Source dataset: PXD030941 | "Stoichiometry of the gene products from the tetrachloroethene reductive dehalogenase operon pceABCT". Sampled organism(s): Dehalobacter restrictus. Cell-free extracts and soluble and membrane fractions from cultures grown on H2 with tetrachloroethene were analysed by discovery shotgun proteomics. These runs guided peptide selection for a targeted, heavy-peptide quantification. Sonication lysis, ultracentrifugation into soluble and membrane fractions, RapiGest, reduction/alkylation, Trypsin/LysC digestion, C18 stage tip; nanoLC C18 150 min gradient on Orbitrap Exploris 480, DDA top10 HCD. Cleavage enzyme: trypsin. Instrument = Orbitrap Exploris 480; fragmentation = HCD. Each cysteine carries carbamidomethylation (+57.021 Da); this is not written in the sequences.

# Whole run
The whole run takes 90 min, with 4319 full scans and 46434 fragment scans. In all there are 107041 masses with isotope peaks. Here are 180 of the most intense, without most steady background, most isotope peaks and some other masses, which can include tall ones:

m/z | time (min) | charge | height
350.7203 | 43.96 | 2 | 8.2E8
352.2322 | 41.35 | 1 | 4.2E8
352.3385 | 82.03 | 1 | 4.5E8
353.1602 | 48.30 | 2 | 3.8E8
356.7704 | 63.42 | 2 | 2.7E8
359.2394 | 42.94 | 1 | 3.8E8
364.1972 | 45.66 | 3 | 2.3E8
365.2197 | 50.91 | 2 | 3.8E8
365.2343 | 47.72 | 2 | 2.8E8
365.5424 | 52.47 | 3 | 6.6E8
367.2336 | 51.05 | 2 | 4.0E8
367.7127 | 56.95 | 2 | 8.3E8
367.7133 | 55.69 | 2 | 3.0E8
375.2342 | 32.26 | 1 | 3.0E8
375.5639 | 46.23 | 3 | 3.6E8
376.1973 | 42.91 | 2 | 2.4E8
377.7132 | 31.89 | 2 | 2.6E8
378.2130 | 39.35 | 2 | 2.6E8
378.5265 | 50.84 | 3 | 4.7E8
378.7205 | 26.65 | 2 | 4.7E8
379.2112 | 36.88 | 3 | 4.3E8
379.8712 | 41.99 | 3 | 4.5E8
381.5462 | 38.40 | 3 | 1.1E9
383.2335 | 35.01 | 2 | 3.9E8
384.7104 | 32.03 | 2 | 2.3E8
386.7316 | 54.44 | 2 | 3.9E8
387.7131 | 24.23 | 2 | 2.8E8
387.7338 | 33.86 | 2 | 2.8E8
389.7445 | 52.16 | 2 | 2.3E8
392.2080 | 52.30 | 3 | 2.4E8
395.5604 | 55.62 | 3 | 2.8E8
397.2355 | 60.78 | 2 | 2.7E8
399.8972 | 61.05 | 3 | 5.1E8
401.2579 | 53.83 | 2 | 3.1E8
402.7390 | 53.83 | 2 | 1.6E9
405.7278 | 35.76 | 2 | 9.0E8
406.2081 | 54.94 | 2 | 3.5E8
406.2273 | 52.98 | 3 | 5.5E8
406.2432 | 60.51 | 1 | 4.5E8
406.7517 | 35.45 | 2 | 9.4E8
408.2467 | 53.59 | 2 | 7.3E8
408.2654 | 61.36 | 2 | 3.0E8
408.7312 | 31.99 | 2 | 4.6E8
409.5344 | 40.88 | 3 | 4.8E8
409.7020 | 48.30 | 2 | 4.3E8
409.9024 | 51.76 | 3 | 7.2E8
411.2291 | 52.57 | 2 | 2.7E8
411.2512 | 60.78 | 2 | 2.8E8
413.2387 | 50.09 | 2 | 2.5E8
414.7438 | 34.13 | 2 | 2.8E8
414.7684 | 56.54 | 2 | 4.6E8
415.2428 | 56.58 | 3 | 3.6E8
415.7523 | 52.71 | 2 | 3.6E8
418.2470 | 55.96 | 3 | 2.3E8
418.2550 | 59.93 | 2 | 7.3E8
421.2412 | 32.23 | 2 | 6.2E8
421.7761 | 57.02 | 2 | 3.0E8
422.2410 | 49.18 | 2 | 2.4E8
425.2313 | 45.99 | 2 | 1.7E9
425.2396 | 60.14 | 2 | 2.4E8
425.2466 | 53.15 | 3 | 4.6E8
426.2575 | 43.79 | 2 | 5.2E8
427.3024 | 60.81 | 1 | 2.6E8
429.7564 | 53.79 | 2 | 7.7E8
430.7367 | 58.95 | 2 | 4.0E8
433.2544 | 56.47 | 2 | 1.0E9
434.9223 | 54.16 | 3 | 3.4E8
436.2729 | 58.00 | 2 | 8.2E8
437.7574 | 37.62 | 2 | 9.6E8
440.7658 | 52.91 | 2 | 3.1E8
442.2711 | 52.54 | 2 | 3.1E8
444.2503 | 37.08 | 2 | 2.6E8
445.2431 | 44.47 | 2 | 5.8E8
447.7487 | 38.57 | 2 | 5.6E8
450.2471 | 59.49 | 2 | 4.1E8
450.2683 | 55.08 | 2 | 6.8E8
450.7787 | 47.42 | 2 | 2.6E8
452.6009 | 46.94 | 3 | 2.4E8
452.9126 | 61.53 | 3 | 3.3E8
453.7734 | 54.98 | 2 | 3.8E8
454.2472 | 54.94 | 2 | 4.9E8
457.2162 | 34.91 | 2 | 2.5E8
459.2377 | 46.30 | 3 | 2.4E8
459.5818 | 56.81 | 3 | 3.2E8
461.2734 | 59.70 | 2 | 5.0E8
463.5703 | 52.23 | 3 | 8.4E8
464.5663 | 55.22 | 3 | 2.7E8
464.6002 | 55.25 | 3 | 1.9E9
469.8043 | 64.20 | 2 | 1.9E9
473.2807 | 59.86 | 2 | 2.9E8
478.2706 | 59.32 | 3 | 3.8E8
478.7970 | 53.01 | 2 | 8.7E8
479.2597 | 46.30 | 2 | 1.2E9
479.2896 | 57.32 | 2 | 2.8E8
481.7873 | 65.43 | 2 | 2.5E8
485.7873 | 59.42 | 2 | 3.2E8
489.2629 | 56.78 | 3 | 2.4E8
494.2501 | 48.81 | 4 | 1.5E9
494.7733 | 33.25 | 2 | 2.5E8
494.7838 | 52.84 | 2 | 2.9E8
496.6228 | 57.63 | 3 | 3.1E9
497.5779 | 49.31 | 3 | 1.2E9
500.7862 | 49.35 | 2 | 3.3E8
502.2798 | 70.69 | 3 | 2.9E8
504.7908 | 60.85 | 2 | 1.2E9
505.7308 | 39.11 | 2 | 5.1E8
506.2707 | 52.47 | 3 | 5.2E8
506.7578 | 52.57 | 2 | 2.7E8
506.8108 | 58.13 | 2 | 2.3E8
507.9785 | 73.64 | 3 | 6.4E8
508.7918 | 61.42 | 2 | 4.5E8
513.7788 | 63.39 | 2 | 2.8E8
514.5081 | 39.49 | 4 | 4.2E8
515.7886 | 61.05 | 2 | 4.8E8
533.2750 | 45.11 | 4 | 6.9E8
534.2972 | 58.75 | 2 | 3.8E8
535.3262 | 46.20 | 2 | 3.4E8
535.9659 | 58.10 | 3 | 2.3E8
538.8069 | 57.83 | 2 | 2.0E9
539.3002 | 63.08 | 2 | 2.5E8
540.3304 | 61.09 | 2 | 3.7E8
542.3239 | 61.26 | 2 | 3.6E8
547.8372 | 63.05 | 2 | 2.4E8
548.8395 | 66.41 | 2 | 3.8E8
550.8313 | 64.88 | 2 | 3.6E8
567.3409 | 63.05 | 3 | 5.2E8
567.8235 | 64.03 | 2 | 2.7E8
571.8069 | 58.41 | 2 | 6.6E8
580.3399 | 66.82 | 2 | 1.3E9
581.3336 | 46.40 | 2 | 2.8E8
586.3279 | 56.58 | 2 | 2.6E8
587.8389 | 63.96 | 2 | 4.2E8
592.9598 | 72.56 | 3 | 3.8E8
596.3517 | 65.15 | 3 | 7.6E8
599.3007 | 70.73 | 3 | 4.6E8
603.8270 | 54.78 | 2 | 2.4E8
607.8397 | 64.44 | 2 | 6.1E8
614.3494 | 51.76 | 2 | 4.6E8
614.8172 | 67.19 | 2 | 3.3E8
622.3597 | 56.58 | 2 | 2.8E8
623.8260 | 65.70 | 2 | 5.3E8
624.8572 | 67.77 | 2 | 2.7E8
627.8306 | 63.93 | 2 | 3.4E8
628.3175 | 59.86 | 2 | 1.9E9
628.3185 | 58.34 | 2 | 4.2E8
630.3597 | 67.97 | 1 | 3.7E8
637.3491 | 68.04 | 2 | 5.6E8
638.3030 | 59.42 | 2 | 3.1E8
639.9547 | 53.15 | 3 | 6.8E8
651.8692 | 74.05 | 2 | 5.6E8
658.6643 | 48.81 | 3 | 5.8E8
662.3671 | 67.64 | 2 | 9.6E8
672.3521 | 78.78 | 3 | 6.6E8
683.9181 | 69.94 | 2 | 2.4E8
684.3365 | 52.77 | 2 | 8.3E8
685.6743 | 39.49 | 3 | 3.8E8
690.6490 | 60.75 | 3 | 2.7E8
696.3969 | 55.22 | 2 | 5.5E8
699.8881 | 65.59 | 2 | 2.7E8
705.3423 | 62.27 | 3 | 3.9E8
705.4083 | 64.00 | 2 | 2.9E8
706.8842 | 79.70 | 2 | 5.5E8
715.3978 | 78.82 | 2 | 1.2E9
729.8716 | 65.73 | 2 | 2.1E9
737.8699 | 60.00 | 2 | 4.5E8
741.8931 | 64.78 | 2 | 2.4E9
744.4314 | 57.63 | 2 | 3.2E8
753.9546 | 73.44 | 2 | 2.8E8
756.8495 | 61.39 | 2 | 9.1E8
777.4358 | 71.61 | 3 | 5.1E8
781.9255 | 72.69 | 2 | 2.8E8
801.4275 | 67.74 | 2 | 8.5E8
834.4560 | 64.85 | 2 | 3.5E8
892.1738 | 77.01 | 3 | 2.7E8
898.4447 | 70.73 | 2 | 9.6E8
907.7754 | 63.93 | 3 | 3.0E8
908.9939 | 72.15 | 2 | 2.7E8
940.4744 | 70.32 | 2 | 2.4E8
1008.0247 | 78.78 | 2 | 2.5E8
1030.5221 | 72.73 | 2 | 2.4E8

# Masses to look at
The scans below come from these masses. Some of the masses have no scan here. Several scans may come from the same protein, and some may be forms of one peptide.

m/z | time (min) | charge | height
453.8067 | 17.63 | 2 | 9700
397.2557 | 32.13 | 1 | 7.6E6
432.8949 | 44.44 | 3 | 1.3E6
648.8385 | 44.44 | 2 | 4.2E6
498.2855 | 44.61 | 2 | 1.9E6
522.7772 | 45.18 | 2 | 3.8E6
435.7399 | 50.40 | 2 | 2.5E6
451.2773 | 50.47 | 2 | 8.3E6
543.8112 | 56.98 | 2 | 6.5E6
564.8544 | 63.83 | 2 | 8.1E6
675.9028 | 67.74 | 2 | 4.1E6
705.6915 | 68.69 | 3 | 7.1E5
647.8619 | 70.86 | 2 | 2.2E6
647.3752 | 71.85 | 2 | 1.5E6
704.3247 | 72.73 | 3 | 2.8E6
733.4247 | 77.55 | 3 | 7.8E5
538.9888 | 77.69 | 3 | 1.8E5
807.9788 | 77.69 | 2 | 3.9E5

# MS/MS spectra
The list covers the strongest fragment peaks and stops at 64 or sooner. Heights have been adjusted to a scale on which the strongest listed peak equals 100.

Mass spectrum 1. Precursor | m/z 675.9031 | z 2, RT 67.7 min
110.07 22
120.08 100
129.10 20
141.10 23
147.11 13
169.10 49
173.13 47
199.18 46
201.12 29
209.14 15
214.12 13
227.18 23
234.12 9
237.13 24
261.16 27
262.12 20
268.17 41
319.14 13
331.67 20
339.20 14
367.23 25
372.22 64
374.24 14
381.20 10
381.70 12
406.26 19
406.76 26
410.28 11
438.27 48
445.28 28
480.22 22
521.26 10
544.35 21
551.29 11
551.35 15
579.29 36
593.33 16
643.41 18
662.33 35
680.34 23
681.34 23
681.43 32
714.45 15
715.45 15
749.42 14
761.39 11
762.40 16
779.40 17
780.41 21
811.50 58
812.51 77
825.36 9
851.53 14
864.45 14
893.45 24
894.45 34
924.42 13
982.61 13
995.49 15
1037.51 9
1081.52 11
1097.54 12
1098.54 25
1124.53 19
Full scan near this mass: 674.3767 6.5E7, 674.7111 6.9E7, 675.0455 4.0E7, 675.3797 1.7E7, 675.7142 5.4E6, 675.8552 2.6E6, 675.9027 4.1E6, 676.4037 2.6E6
What each peak is: {"147.11": "y1", "372.22": "y4", "681.43": "y7", "851.53": "y9", "201.12": "b2", "129.10": "y1-H2O", "749.42": "b8-H2O", "173.13": "a2"}
Top candidate: SLGELGLPVIPAGK - probable
Source protein: UDP-N-acetylmuramoyl-tripeptide--D-alanyl-D-alanine ligase (murF, A0A857DLD1)
Probable second peptide in the scan: HVENVTVNFGLPAVVAINK/3 at m/z 674.38, with b2 237.13, y2 261.16, y3 374.24, y4 445.28, b4 480.22, y5 544.35, b5 579.29, y6 643.41, b6 680.34, y7 714.45, b7 779.40, y8 811.50, b8 893.45, b10 1097.54

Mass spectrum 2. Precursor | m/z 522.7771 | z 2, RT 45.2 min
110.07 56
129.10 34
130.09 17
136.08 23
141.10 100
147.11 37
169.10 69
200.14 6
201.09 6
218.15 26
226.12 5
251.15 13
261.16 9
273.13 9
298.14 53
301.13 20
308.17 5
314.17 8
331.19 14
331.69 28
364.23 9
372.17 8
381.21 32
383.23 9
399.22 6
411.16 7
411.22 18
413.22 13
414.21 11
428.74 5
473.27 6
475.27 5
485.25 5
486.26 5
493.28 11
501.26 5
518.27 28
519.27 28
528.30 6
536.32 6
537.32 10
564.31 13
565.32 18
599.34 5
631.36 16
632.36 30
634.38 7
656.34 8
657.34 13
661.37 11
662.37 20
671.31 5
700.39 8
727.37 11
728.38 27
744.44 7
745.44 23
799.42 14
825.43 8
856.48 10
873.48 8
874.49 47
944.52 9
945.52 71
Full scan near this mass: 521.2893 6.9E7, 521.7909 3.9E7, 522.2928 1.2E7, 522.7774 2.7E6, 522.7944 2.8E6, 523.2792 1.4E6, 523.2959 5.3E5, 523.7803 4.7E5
What each peak is: {"147.11": "y1", "261.16": "y2", "411.16": "b4", "671.31": "b6", "129.10": "y1-H2O", "130.09": "y1-NH3", "110.07": "Imm-H"}
Top candidate: TDGHLFINK - favoured
Source protein: UDP-N-acetylmuramoyl-tripeptide--D-alanyl-D-alanine ligase (murF, A0A857DLD1), if the peptide is right

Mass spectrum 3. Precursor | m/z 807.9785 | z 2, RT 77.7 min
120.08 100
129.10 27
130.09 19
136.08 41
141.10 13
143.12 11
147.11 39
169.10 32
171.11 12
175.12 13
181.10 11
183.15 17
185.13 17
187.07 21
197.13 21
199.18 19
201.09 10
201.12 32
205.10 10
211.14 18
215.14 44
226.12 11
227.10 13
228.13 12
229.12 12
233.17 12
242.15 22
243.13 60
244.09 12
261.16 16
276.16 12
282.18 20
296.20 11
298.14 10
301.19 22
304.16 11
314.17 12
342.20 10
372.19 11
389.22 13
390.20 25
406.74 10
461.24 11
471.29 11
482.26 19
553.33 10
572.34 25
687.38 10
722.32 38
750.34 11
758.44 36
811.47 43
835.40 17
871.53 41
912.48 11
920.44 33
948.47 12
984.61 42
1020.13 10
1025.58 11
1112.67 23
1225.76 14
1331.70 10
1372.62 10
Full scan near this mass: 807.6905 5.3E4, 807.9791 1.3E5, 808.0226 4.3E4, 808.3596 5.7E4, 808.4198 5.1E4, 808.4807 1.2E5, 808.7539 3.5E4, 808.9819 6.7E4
What each peak is: {"147.11": "y1", "301.19": "y3", "471.29": "y5", "572.34": "y6", "758.44": "y8", "871.53": "y9", "984.61": "y10", "1112.67": "y11", "1225.76": "y12", "243.13": "b2", "390.20": "b3", "129.10": "y1-H2O", "130.09": "y1-NH3", "372.19": "b3-H2O", "215.14": "a2", "228.13": "int. GIG", "389.22": "int. FLQ", "120.08": "Imm-F"}
Top candidate: ELFLQLLSVTGIGPK - secure
Source protein: Holliday junction branch migration complex subunit RuvA (ruvA, A0A857DHE6)

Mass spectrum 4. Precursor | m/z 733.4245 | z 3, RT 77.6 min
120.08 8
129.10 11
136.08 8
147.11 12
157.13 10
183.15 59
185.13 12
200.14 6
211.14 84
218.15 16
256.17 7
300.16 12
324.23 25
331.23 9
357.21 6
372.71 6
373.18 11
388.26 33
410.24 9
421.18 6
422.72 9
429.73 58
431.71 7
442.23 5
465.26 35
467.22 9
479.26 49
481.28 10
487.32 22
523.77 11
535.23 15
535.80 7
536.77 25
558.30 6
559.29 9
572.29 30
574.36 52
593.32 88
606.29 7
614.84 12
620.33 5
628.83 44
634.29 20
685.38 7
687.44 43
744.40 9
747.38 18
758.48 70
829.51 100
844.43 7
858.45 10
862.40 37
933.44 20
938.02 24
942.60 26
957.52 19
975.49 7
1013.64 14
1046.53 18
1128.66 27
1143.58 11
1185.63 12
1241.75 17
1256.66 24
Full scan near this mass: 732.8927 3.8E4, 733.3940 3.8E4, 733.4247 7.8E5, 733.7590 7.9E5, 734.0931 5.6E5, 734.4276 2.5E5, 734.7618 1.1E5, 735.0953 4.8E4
What each peak is: {"147.11": "y1", "218.15": "y2", "331.23": "y3", "388.26": "y4", "487.32": "y5", "574.36": "y6", "687.44": "y7", "758.48": "y8", "829.51": "y9", "942.60": "y10", "1013.64": "y11", "1128.66": "y12", "1241.75": "y13", "938.02": "y19++", "211.14": "b2", "324.23": "b3", "744.40": "b7", "372.71": "b7++", "858.45": "b8", "429.73": "b8++", "957.52": "b9", "479.26": "b9++", "535.80": "b10++", "1185.63": "b11", "593.32": "b11++", "1256.66": "b12", "628.83": "b12++", "685.38": "b13++", "129.10": "y1-H2O", "200.14": "y2-H2O", "183.15": "a2", "157.13": "int. AL-CO", "185.13": "int. AL", "256.17": "int. ALA", "300.16": "int. LDA", "357.21": "int. LSVG", "421.18": "int. PGEH", "442.23": "int. NVLD", "535.23": "int. PGEHN", "634.29": "int. PGEHNV"}
Top candidate: LPLPGEHNVLDALAALSVGLAK - secure
Source protein: UDP-N-acetylmuramoyl-tripeptide--D-alanyl-D-alanine ligase (murF, A0A857DLD1)

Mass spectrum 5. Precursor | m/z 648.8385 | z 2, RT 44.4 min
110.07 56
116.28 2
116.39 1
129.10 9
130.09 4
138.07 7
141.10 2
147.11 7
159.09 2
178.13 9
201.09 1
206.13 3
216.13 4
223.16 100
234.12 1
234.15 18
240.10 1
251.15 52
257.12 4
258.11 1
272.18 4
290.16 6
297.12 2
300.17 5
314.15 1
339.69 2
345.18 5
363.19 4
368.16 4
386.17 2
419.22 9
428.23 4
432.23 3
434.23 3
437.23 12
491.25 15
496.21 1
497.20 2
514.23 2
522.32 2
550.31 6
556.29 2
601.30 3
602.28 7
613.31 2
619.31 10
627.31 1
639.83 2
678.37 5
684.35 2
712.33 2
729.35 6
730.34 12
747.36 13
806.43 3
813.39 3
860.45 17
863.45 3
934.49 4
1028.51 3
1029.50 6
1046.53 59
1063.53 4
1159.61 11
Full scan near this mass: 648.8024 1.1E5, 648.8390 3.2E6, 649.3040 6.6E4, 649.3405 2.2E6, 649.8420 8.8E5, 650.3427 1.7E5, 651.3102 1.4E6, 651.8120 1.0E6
What each peak is: {"147.11": "y1", "234.15": "y2", "363.19": "y3", "434.23": "y4", "491.25": "y5", "619.31": "y6", "747.36": "y7", "860.45": "y8", "1046.53": "y9", "1159.61": "y10", "251.15": "b2", "437.23": "b3", "550.31": "b4", "678.37": "b5", "339.69": "b5++", "806.43": "b6", "863.45": "b7", "432.23": "b7++", "934.49": "b8", "1063.53": "b9", "129.10": "y1-H2O", "130.09": "y1-NH3", "216.13": "y2-H2O", "345.18": "y3-H2O", "601.30": "y6-H2O", "602.28": "y6-NH3", "729.35": "y7-H2O", "730.34": "y7-NH3", "1028.51": "y9-H2O", "1029.50": "y9-NH3", "419.22": "b3-H2O", "223.16": "a2", "522.32": "a4", "639.83": "p-H2O++", "201.09": "int. AE", "240.10": "int. GAE-H2O", "257.12": "int. QQ", "258.11": "int. GAE", "272.18": "int. IW-CO", "300.17": "int. IW", "314.15": "int. QQG", "386.17": "int. QGAE", "428.23": "int. WIQ", "556.29": "int. WIQQ", "110.07": "Imm-H", "159.09": "Imm-W"}
Top candidate: HIWIQQGAESK - secure
Source protein: CoA-binding protein (GQ588_12355, A0A857DNH2)

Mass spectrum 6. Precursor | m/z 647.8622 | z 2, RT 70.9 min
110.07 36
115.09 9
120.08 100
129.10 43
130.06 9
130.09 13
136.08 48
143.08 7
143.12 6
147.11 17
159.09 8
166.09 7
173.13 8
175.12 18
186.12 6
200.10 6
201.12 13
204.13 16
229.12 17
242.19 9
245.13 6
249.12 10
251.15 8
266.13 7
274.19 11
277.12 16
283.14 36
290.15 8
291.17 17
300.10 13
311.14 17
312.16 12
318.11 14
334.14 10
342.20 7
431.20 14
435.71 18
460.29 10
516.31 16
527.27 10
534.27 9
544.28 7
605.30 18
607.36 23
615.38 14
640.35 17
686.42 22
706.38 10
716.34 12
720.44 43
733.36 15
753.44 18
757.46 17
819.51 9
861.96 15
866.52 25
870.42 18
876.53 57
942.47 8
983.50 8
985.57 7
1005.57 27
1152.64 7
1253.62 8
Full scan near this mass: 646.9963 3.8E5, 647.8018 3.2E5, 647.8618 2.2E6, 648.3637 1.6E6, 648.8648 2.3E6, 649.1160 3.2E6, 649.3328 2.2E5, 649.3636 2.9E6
What each peak is: {"175.12": "y1", "460.29": "y4", "607.36": "y5", "720.44": "y6", "819.51": "y7", "876.53": "y8", "1005.57": "y9", "1152.64": "y10", "143.08": "b2", "290.15": "b3", "115.09": "a2", "334.14": "int. FEG", "120.08": "Imm-F"}
Top candidate: AAFEGVLFTAIR - secure
Source protein: UDP-N-acetylmuramoyl-tripeptide--D-alanyl-D-alanine ligase (murF, A0A857DLD1)

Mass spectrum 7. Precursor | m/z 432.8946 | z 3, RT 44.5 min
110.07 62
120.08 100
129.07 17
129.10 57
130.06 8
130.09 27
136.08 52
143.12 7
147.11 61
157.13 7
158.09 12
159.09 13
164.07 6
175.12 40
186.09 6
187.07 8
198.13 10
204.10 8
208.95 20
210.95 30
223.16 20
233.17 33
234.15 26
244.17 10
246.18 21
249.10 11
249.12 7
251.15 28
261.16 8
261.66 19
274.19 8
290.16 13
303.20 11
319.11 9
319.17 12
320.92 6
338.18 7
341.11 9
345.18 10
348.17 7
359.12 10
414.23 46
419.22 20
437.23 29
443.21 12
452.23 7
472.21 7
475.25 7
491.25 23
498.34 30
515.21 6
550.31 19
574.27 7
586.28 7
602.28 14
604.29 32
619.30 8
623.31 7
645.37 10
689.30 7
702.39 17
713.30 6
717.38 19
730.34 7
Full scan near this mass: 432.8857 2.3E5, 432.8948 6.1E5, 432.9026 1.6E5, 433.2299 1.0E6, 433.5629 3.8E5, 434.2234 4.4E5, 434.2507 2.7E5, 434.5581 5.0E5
Same neutral mass as scan 5, at another charge and at about the same time. Recurring here: scan 5's b2, b3, b4, y1, y2, y5 and y6.
What each peak is: {"147.11": "y1", "234.15": "y2", "491.25": "y5", "619.30": "y6", "251.15": "b2", "437.23": "b3", "550.31": "b4", "129.10": "y1-H2O", "130.09": "y1-NH3", "345.18": "y3-H2O", "602.28": "y6-NH3", "730.34": "y7-NH3", "419.22": "b3-H2O", "223.16": "a2", "110.07": "Imm-H", "159.09": "Imm-W"}
Top candidate: HIWIQQGAESK - secure
Source protein: CoA-binding protein (GQ588_12355, A0A857DNH2)

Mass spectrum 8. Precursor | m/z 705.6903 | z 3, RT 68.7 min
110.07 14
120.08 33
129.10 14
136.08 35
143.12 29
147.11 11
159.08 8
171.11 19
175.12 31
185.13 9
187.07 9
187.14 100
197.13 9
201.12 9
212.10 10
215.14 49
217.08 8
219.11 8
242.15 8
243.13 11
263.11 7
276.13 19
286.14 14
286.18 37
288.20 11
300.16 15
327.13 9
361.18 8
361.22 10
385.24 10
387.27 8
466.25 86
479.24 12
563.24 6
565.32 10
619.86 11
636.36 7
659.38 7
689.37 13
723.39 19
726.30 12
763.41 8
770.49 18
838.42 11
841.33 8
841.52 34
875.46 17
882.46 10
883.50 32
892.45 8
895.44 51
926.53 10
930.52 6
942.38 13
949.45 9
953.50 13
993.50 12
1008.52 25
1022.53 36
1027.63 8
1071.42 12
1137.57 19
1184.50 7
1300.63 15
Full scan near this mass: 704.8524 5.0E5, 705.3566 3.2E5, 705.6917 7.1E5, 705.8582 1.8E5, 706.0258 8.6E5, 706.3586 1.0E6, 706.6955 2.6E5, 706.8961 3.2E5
What each peak is: {"175.12": "y1", "466.25": "y4", "565.32": "y5", "636.36": "y6", "723.39": "y7", "838.42": "y8", "895.44": "y9", "1008.52": "y10", "1137.57": "y11", "1300.63": "y12", "215.14": "b2", "286.18": "b3", "385.24": "b4", "197.13": "b2-H2O", "187.14": "a2", "159.08": "int. SA", "185.13": "int. IA", "187.07": "int. GE", "243.13": "int. EL", "300.16": "int. LGE", "110.07": "Imm-H", "136.08": "Imm-Y"}
Top candidate: TIAVLGEMYELGDSAVPGHR - secure
Source protein: UDP-N-acetylmuramoyl-tripeptide--D-alanyl-D-alanine ligase (murF, A0A857DLD1)
Probable second peptide in the scan: GLDMTEFLQEAR/2 at m/z 705.34, with b2 171.11, b3 286.14, y6 763.41, y7 892.45, y8 993.50

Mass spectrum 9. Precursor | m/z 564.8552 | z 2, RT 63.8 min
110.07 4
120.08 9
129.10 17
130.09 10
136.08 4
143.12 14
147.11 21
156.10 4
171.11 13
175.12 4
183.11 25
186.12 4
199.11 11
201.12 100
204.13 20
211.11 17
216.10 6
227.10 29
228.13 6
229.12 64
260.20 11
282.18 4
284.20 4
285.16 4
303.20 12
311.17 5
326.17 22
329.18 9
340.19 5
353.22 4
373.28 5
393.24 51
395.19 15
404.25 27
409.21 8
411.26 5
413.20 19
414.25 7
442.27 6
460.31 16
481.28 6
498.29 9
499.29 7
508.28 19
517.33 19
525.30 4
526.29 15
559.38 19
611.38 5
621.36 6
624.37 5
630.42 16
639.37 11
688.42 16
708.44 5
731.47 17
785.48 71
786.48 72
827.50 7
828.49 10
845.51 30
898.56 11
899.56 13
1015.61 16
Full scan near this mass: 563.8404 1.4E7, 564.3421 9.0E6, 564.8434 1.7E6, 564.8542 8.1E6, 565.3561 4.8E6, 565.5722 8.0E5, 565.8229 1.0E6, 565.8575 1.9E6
What each peak is: {"147.11": "y1", "204.13": "y2", "303.20": "y3", "404.25": "y4", "517.33": "y5", "630.42": "y6", "731.47": "y7", "845.51": "y8", "1015.61": "y10", "171.11": "b2", "284.20": "b3", "499.29": "b5", "129.10": "y1-H2O", "130.09": "y1-NH3", "186.12": "y2-H2O", "827.50": "y8-H2O", "828.49": "y8-NH3", "414.25": "y8-H2O++", "481.28": "b5-H2O", "143.12": "a2", "285.16": "int. GIN", "311.17": "int. INT-H2O", "329.18": "int. INT", "442.27": "int. INTL"}
Top candidate: LGINTLITVGK - secure
Source protein: UDP-N-acetylmuramoyl-tripeptide--D-alanyl-D-alanine ligase (murF, A0A857DLD1)
Probable second peptide in the scan: EVLPEVSILK/2 at m/z 563.84, with b2 229.12, y2 260.20, y3 373.28, y4 460.31, y5 559.38, y6 688.42, y7 785.48, y8 898.56

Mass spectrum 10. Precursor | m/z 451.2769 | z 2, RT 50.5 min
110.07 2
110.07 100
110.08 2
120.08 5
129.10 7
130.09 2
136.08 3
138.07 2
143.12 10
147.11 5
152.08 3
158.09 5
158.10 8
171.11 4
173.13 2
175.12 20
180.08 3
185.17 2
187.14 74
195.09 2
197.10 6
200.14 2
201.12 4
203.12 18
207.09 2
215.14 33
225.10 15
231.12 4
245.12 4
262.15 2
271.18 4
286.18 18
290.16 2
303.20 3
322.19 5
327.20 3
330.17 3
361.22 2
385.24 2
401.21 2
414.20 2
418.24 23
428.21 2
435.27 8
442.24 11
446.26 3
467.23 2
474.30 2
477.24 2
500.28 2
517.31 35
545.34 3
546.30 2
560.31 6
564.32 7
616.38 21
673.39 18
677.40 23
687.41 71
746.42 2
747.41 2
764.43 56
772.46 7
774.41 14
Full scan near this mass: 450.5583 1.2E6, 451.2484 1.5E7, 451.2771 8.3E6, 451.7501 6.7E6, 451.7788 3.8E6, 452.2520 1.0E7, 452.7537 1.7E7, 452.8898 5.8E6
What each peak is: {"175.12": "y1", "262.15": "y2", "361.22": "y3", "418.24": "y4", "517.31": "y5", "616.38": "y6", "687.41": "y7", "215.14": "b2", "286.18": "b3", "385.24": "b4", "158.09": "y1-NH3", "245.12": "y2-NH3", "401.21": "y4-NH3", "500.28": "y5-NH3", "187.14": "a2", "143.12": "int. AV-CO", "171.11": "int. AV", "327.20": "int. AVVG"}
Top candidate: TLAVVGVSR - secure
Source protein: CoA-binding protein (GQ588_12355, A0A857DNH2)
Probable second peptide in the scan: HSLEFLR/2 at m/z 451.25, with b2 225.10, y3 435.27, b4 467.23, y4 564.32, y5 677.40, y6 764.43

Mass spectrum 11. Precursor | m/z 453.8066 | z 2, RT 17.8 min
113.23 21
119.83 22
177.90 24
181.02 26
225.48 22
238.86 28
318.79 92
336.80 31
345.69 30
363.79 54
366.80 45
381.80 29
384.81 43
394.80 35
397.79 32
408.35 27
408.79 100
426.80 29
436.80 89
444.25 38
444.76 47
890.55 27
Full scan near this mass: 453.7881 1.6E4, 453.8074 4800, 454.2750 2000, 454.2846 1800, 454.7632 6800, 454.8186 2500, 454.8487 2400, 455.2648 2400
What each peak is: nothing assigned
Top candidate: unidentified

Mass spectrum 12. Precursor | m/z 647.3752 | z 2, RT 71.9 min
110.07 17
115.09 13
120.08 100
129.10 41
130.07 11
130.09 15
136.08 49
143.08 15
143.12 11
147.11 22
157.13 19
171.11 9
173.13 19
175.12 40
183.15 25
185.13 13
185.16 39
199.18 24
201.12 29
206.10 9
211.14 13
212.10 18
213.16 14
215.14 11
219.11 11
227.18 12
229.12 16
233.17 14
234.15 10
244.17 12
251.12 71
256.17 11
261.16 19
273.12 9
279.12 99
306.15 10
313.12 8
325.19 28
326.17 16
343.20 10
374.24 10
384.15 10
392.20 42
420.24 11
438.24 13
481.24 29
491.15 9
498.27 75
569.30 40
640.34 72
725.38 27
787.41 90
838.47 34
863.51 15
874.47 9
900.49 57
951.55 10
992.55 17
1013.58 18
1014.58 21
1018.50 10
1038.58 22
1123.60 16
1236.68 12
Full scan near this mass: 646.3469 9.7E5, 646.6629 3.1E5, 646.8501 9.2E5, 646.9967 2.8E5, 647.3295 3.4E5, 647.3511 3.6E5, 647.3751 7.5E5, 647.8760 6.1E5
What each peak is: {"147.11": "y1", "234.15": "y2", "420.24": "y4", "725.38": "y7", "838.47": "y8", "951.55": "y9", "1038.58": "y10", "143.08": "b2", "256.17": "b3", "343.20": "b4", "129.10": "y1-H2O", "130.09": "y1-NH3", "325.19": "b4-H2O", "115.09": "a2", "306.15": "int. SAF", "120.08": "Imm-F"}
Top candidate: AALSILSAFSVSK - secure
Source protein: Holliday junction branch migration complex subunit RuvA (ruvA, A0A857DHE6)
Probable second peptide in the scan: MFILFAAPPER/2 at m/z 646.35, with y1 175.12, b2 279.12, b3 392.20, y4 498.27, y5 569.30, y6 640.34, y7 787.41, y8 900.49, y9 1013.58

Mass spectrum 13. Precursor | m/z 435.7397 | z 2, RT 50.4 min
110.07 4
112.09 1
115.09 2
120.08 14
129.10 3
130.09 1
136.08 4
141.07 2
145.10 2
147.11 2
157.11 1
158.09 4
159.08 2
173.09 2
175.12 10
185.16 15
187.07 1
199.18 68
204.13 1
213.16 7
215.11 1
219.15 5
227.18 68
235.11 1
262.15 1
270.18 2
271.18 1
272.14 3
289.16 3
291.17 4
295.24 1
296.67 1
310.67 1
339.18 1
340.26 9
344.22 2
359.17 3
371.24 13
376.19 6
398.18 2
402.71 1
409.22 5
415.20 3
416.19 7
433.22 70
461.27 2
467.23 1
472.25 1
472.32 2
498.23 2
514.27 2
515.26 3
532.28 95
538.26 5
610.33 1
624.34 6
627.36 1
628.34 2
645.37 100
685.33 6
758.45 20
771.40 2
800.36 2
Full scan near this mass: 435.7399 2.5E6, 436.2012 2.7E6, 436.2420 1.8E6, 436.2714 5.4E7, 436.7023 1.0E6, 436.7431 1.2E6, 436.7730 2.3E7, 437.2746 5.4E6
What each peak is: {"147.11": "y1", "204.13": "y2", "291.17": "y3", "461.27": "y5", "624.34": "y6", "771.40": "y7", "467.23": "b4", "129.10": "y1-H2O", "130.09": "y1-NH3", "219.15": "a2", "120.08": "Imm-F", "136.08": "Imm-Y"}
Top candidate: VFYGISGK - probable
Source protein: UDP-N-acetylmuramoyl-tripeptide--D-alanyl-D-alanine ligase (murF, A0A857DLD1)

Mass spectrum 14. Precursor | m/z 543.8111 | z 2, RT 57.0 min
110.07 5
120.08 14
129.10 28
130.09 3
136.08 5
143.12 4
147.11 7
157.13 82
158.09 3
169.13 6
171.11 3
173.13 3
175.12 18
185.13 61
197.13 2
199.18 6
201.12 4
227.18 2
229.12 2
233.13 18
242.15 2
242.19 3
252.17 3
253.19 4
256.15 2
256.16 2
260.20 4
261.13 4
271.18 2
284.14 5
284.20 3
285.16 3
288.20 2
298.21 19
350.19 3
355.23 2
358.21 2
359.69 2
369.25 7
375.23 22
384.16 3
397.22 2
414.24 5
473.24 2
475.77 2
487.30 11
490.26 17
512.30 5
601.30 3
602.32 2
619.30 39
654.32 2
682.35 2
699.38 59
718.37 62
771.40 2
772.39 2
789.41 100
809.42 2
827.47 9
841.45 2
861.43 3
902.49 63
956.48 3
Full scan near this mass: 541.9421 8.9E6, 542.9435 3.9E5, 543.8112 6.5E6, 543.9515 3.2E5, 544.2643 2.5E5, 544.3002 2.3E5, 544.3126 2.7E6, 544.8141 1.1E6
What each peak is: {"175.12": "y1", "288.20": "y2", "375.23": "y3", "490.26": "y4", "619.30": "y5", "718.37": "y6", "359.69": "y6++", "789.41": "y7", "902.49": "y8", "185.13": "b2", "298.21": "b3", "369.25": "b4", "158.09": "y1-NH3", "271.18": "y2-NH3", "358.21": "y3-NH3", "473.24": "y4-NH3", "601.30": "y5-H2O", "771.40": "y7-H2O", "772.39": "y7-NH3", "157.13": "a2", "143.12": "int. AV-CO", "171.11": "int. AV", "173.13": "int. SL-CO", "199.18": "int. II-CO", "201.12": "int. SL", "227.18": "int. II", "229.12": "int. VE", "284.20": "int. IAV"}
Top candidate: AIIAVEDSLR - secure
Source protein: UDP-N-acetylmuramoyl-tripeptide--D-alanyl-D-alanine ligase (murF, A0A857DLD1)

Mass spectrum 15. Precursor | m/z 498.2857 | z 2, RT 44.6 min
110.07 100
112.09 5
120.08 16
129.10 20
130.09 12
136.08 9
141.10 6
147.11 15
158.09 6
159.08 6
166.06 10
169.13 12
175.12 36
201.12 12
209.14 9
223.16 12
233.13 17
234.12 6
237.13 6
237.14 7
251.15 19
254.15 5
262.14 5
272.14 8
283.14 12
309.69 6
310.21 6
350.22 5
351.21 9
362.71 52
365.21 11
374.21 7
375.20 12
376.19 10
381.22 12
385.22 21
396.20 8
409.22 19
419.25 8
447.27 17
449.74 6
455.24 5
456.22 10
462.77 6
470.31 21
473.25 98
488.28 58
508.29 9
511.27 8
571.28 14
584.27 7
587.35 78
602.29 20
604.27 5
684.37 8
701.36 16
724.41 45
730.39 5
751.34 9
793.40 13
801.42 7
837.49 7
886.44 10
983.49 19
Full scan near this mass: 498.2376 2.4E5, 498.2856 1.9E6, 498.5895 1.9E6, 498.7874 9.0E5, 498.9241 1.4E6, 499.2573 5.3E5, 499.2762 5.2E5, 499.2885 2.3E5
What each peak is: {"175.12": "y1", "375.20": "y3", "488.28": "y4", "587.35": "y5", "724.41": "y6", "362.71": "y6++", "837.49": "y7", "419.25": "y7++", "462.77": "y8++", "159.08": "b2", "409.22": "b4", "508.29": "b5", "158.09": "y1-NH3", "254.15": "b3-H2O", "381.22": "a4", "201.12": "int. SL", "209.14": "int. HV-CO", "223.16": "int. LH-CO", "237.14": "int. HV", "251.15": "int. LH", "350.22": "int. LHV", "110.07": "Imm-H", "112.09": "Imm-R-NH3"}
Top candidate: ASLHVLAER - secure
Source protein: UDP-N-acetylmuramoyl-tripeptide--D-alanyl-D-alanine ligase (murF, A0A857DLD1)
Probable second peptide in the scan: M[Oxidation]IIHPGQVEPSNR/3 at m/z 498.59, with y3 376.19, y4 473.25, b4 511.27, y5 602.29, y6 701.36, b7 793.40, y8 886.44, y9 983.49

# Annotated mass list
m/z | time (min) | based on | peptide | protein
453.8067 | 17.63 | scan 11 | unknown | -
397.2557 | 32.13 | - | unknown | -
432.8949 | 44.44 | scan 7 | HIWIQQGAESK | CoA-binding protein (A0A857DNH2)
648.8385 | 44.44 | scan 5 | HIWIQQGAESK | CoA-binding protein (A0A857DNH2)
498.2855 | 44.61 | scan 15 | ASLHVLAER | murF
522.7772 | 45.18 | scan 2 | TDGHLFINK (uncertain) | murF, if the peptide is right
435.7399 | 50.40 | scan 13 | VFYGISGK | murF
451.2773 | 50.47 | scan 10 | TLAVVGVSR | CoA-binding protein (A0A857DNH2)
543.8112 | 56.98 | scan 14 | AIIAVEDSLR | murF
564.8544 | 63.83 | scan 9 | LGINTLITVGK | murF
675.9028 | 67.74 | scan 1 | SLGELGLPVIPAGK | murF
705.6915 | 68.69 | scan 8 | TIAVLGEMYELGDSAVPGHR | murF
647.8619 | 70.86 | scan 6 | AAFEGVLFTAIR | murF
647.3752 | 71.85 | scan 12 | AALSILSAFSVSK | ruvA
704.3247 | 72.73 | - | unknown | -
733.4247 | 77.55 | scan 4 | LPLPGEHNVLDALAALSVGLAK | murF
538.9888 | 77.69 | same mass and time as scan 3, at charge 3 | ELFLQLLSVTGIGPK | ruvA
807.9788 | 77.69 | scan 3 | ELFLQLLSVTGIGPK | ruvA

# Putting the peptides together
- Scans 1, 4, 6, 8, 9, 13, 14 and 15: 8 peptides of UDP-N-acetylmuramoyl-tripeptide--D-alanyl-D-alanine ligase (murF, A0A857DLD1). These scans cover residues 32-43, 70-93, 244-251, 285-306, 352-360, 365-384 and 393-403 of its 469 residues. Scan 2 may belong here too.
- Scans 3 and 12: 2 peptides of Holliday junction branch migration complex subunit RuvA (ruvA, A0A857DHE6). These scans cover residues 69-96 of its 199 residues.
- Scans 5, 7 and 10: 2 peptides of CoA-binding protein (GQ588_12355, A0A857DNH2). These scans cover residues 12-20 and 92-102 of its 146 residues.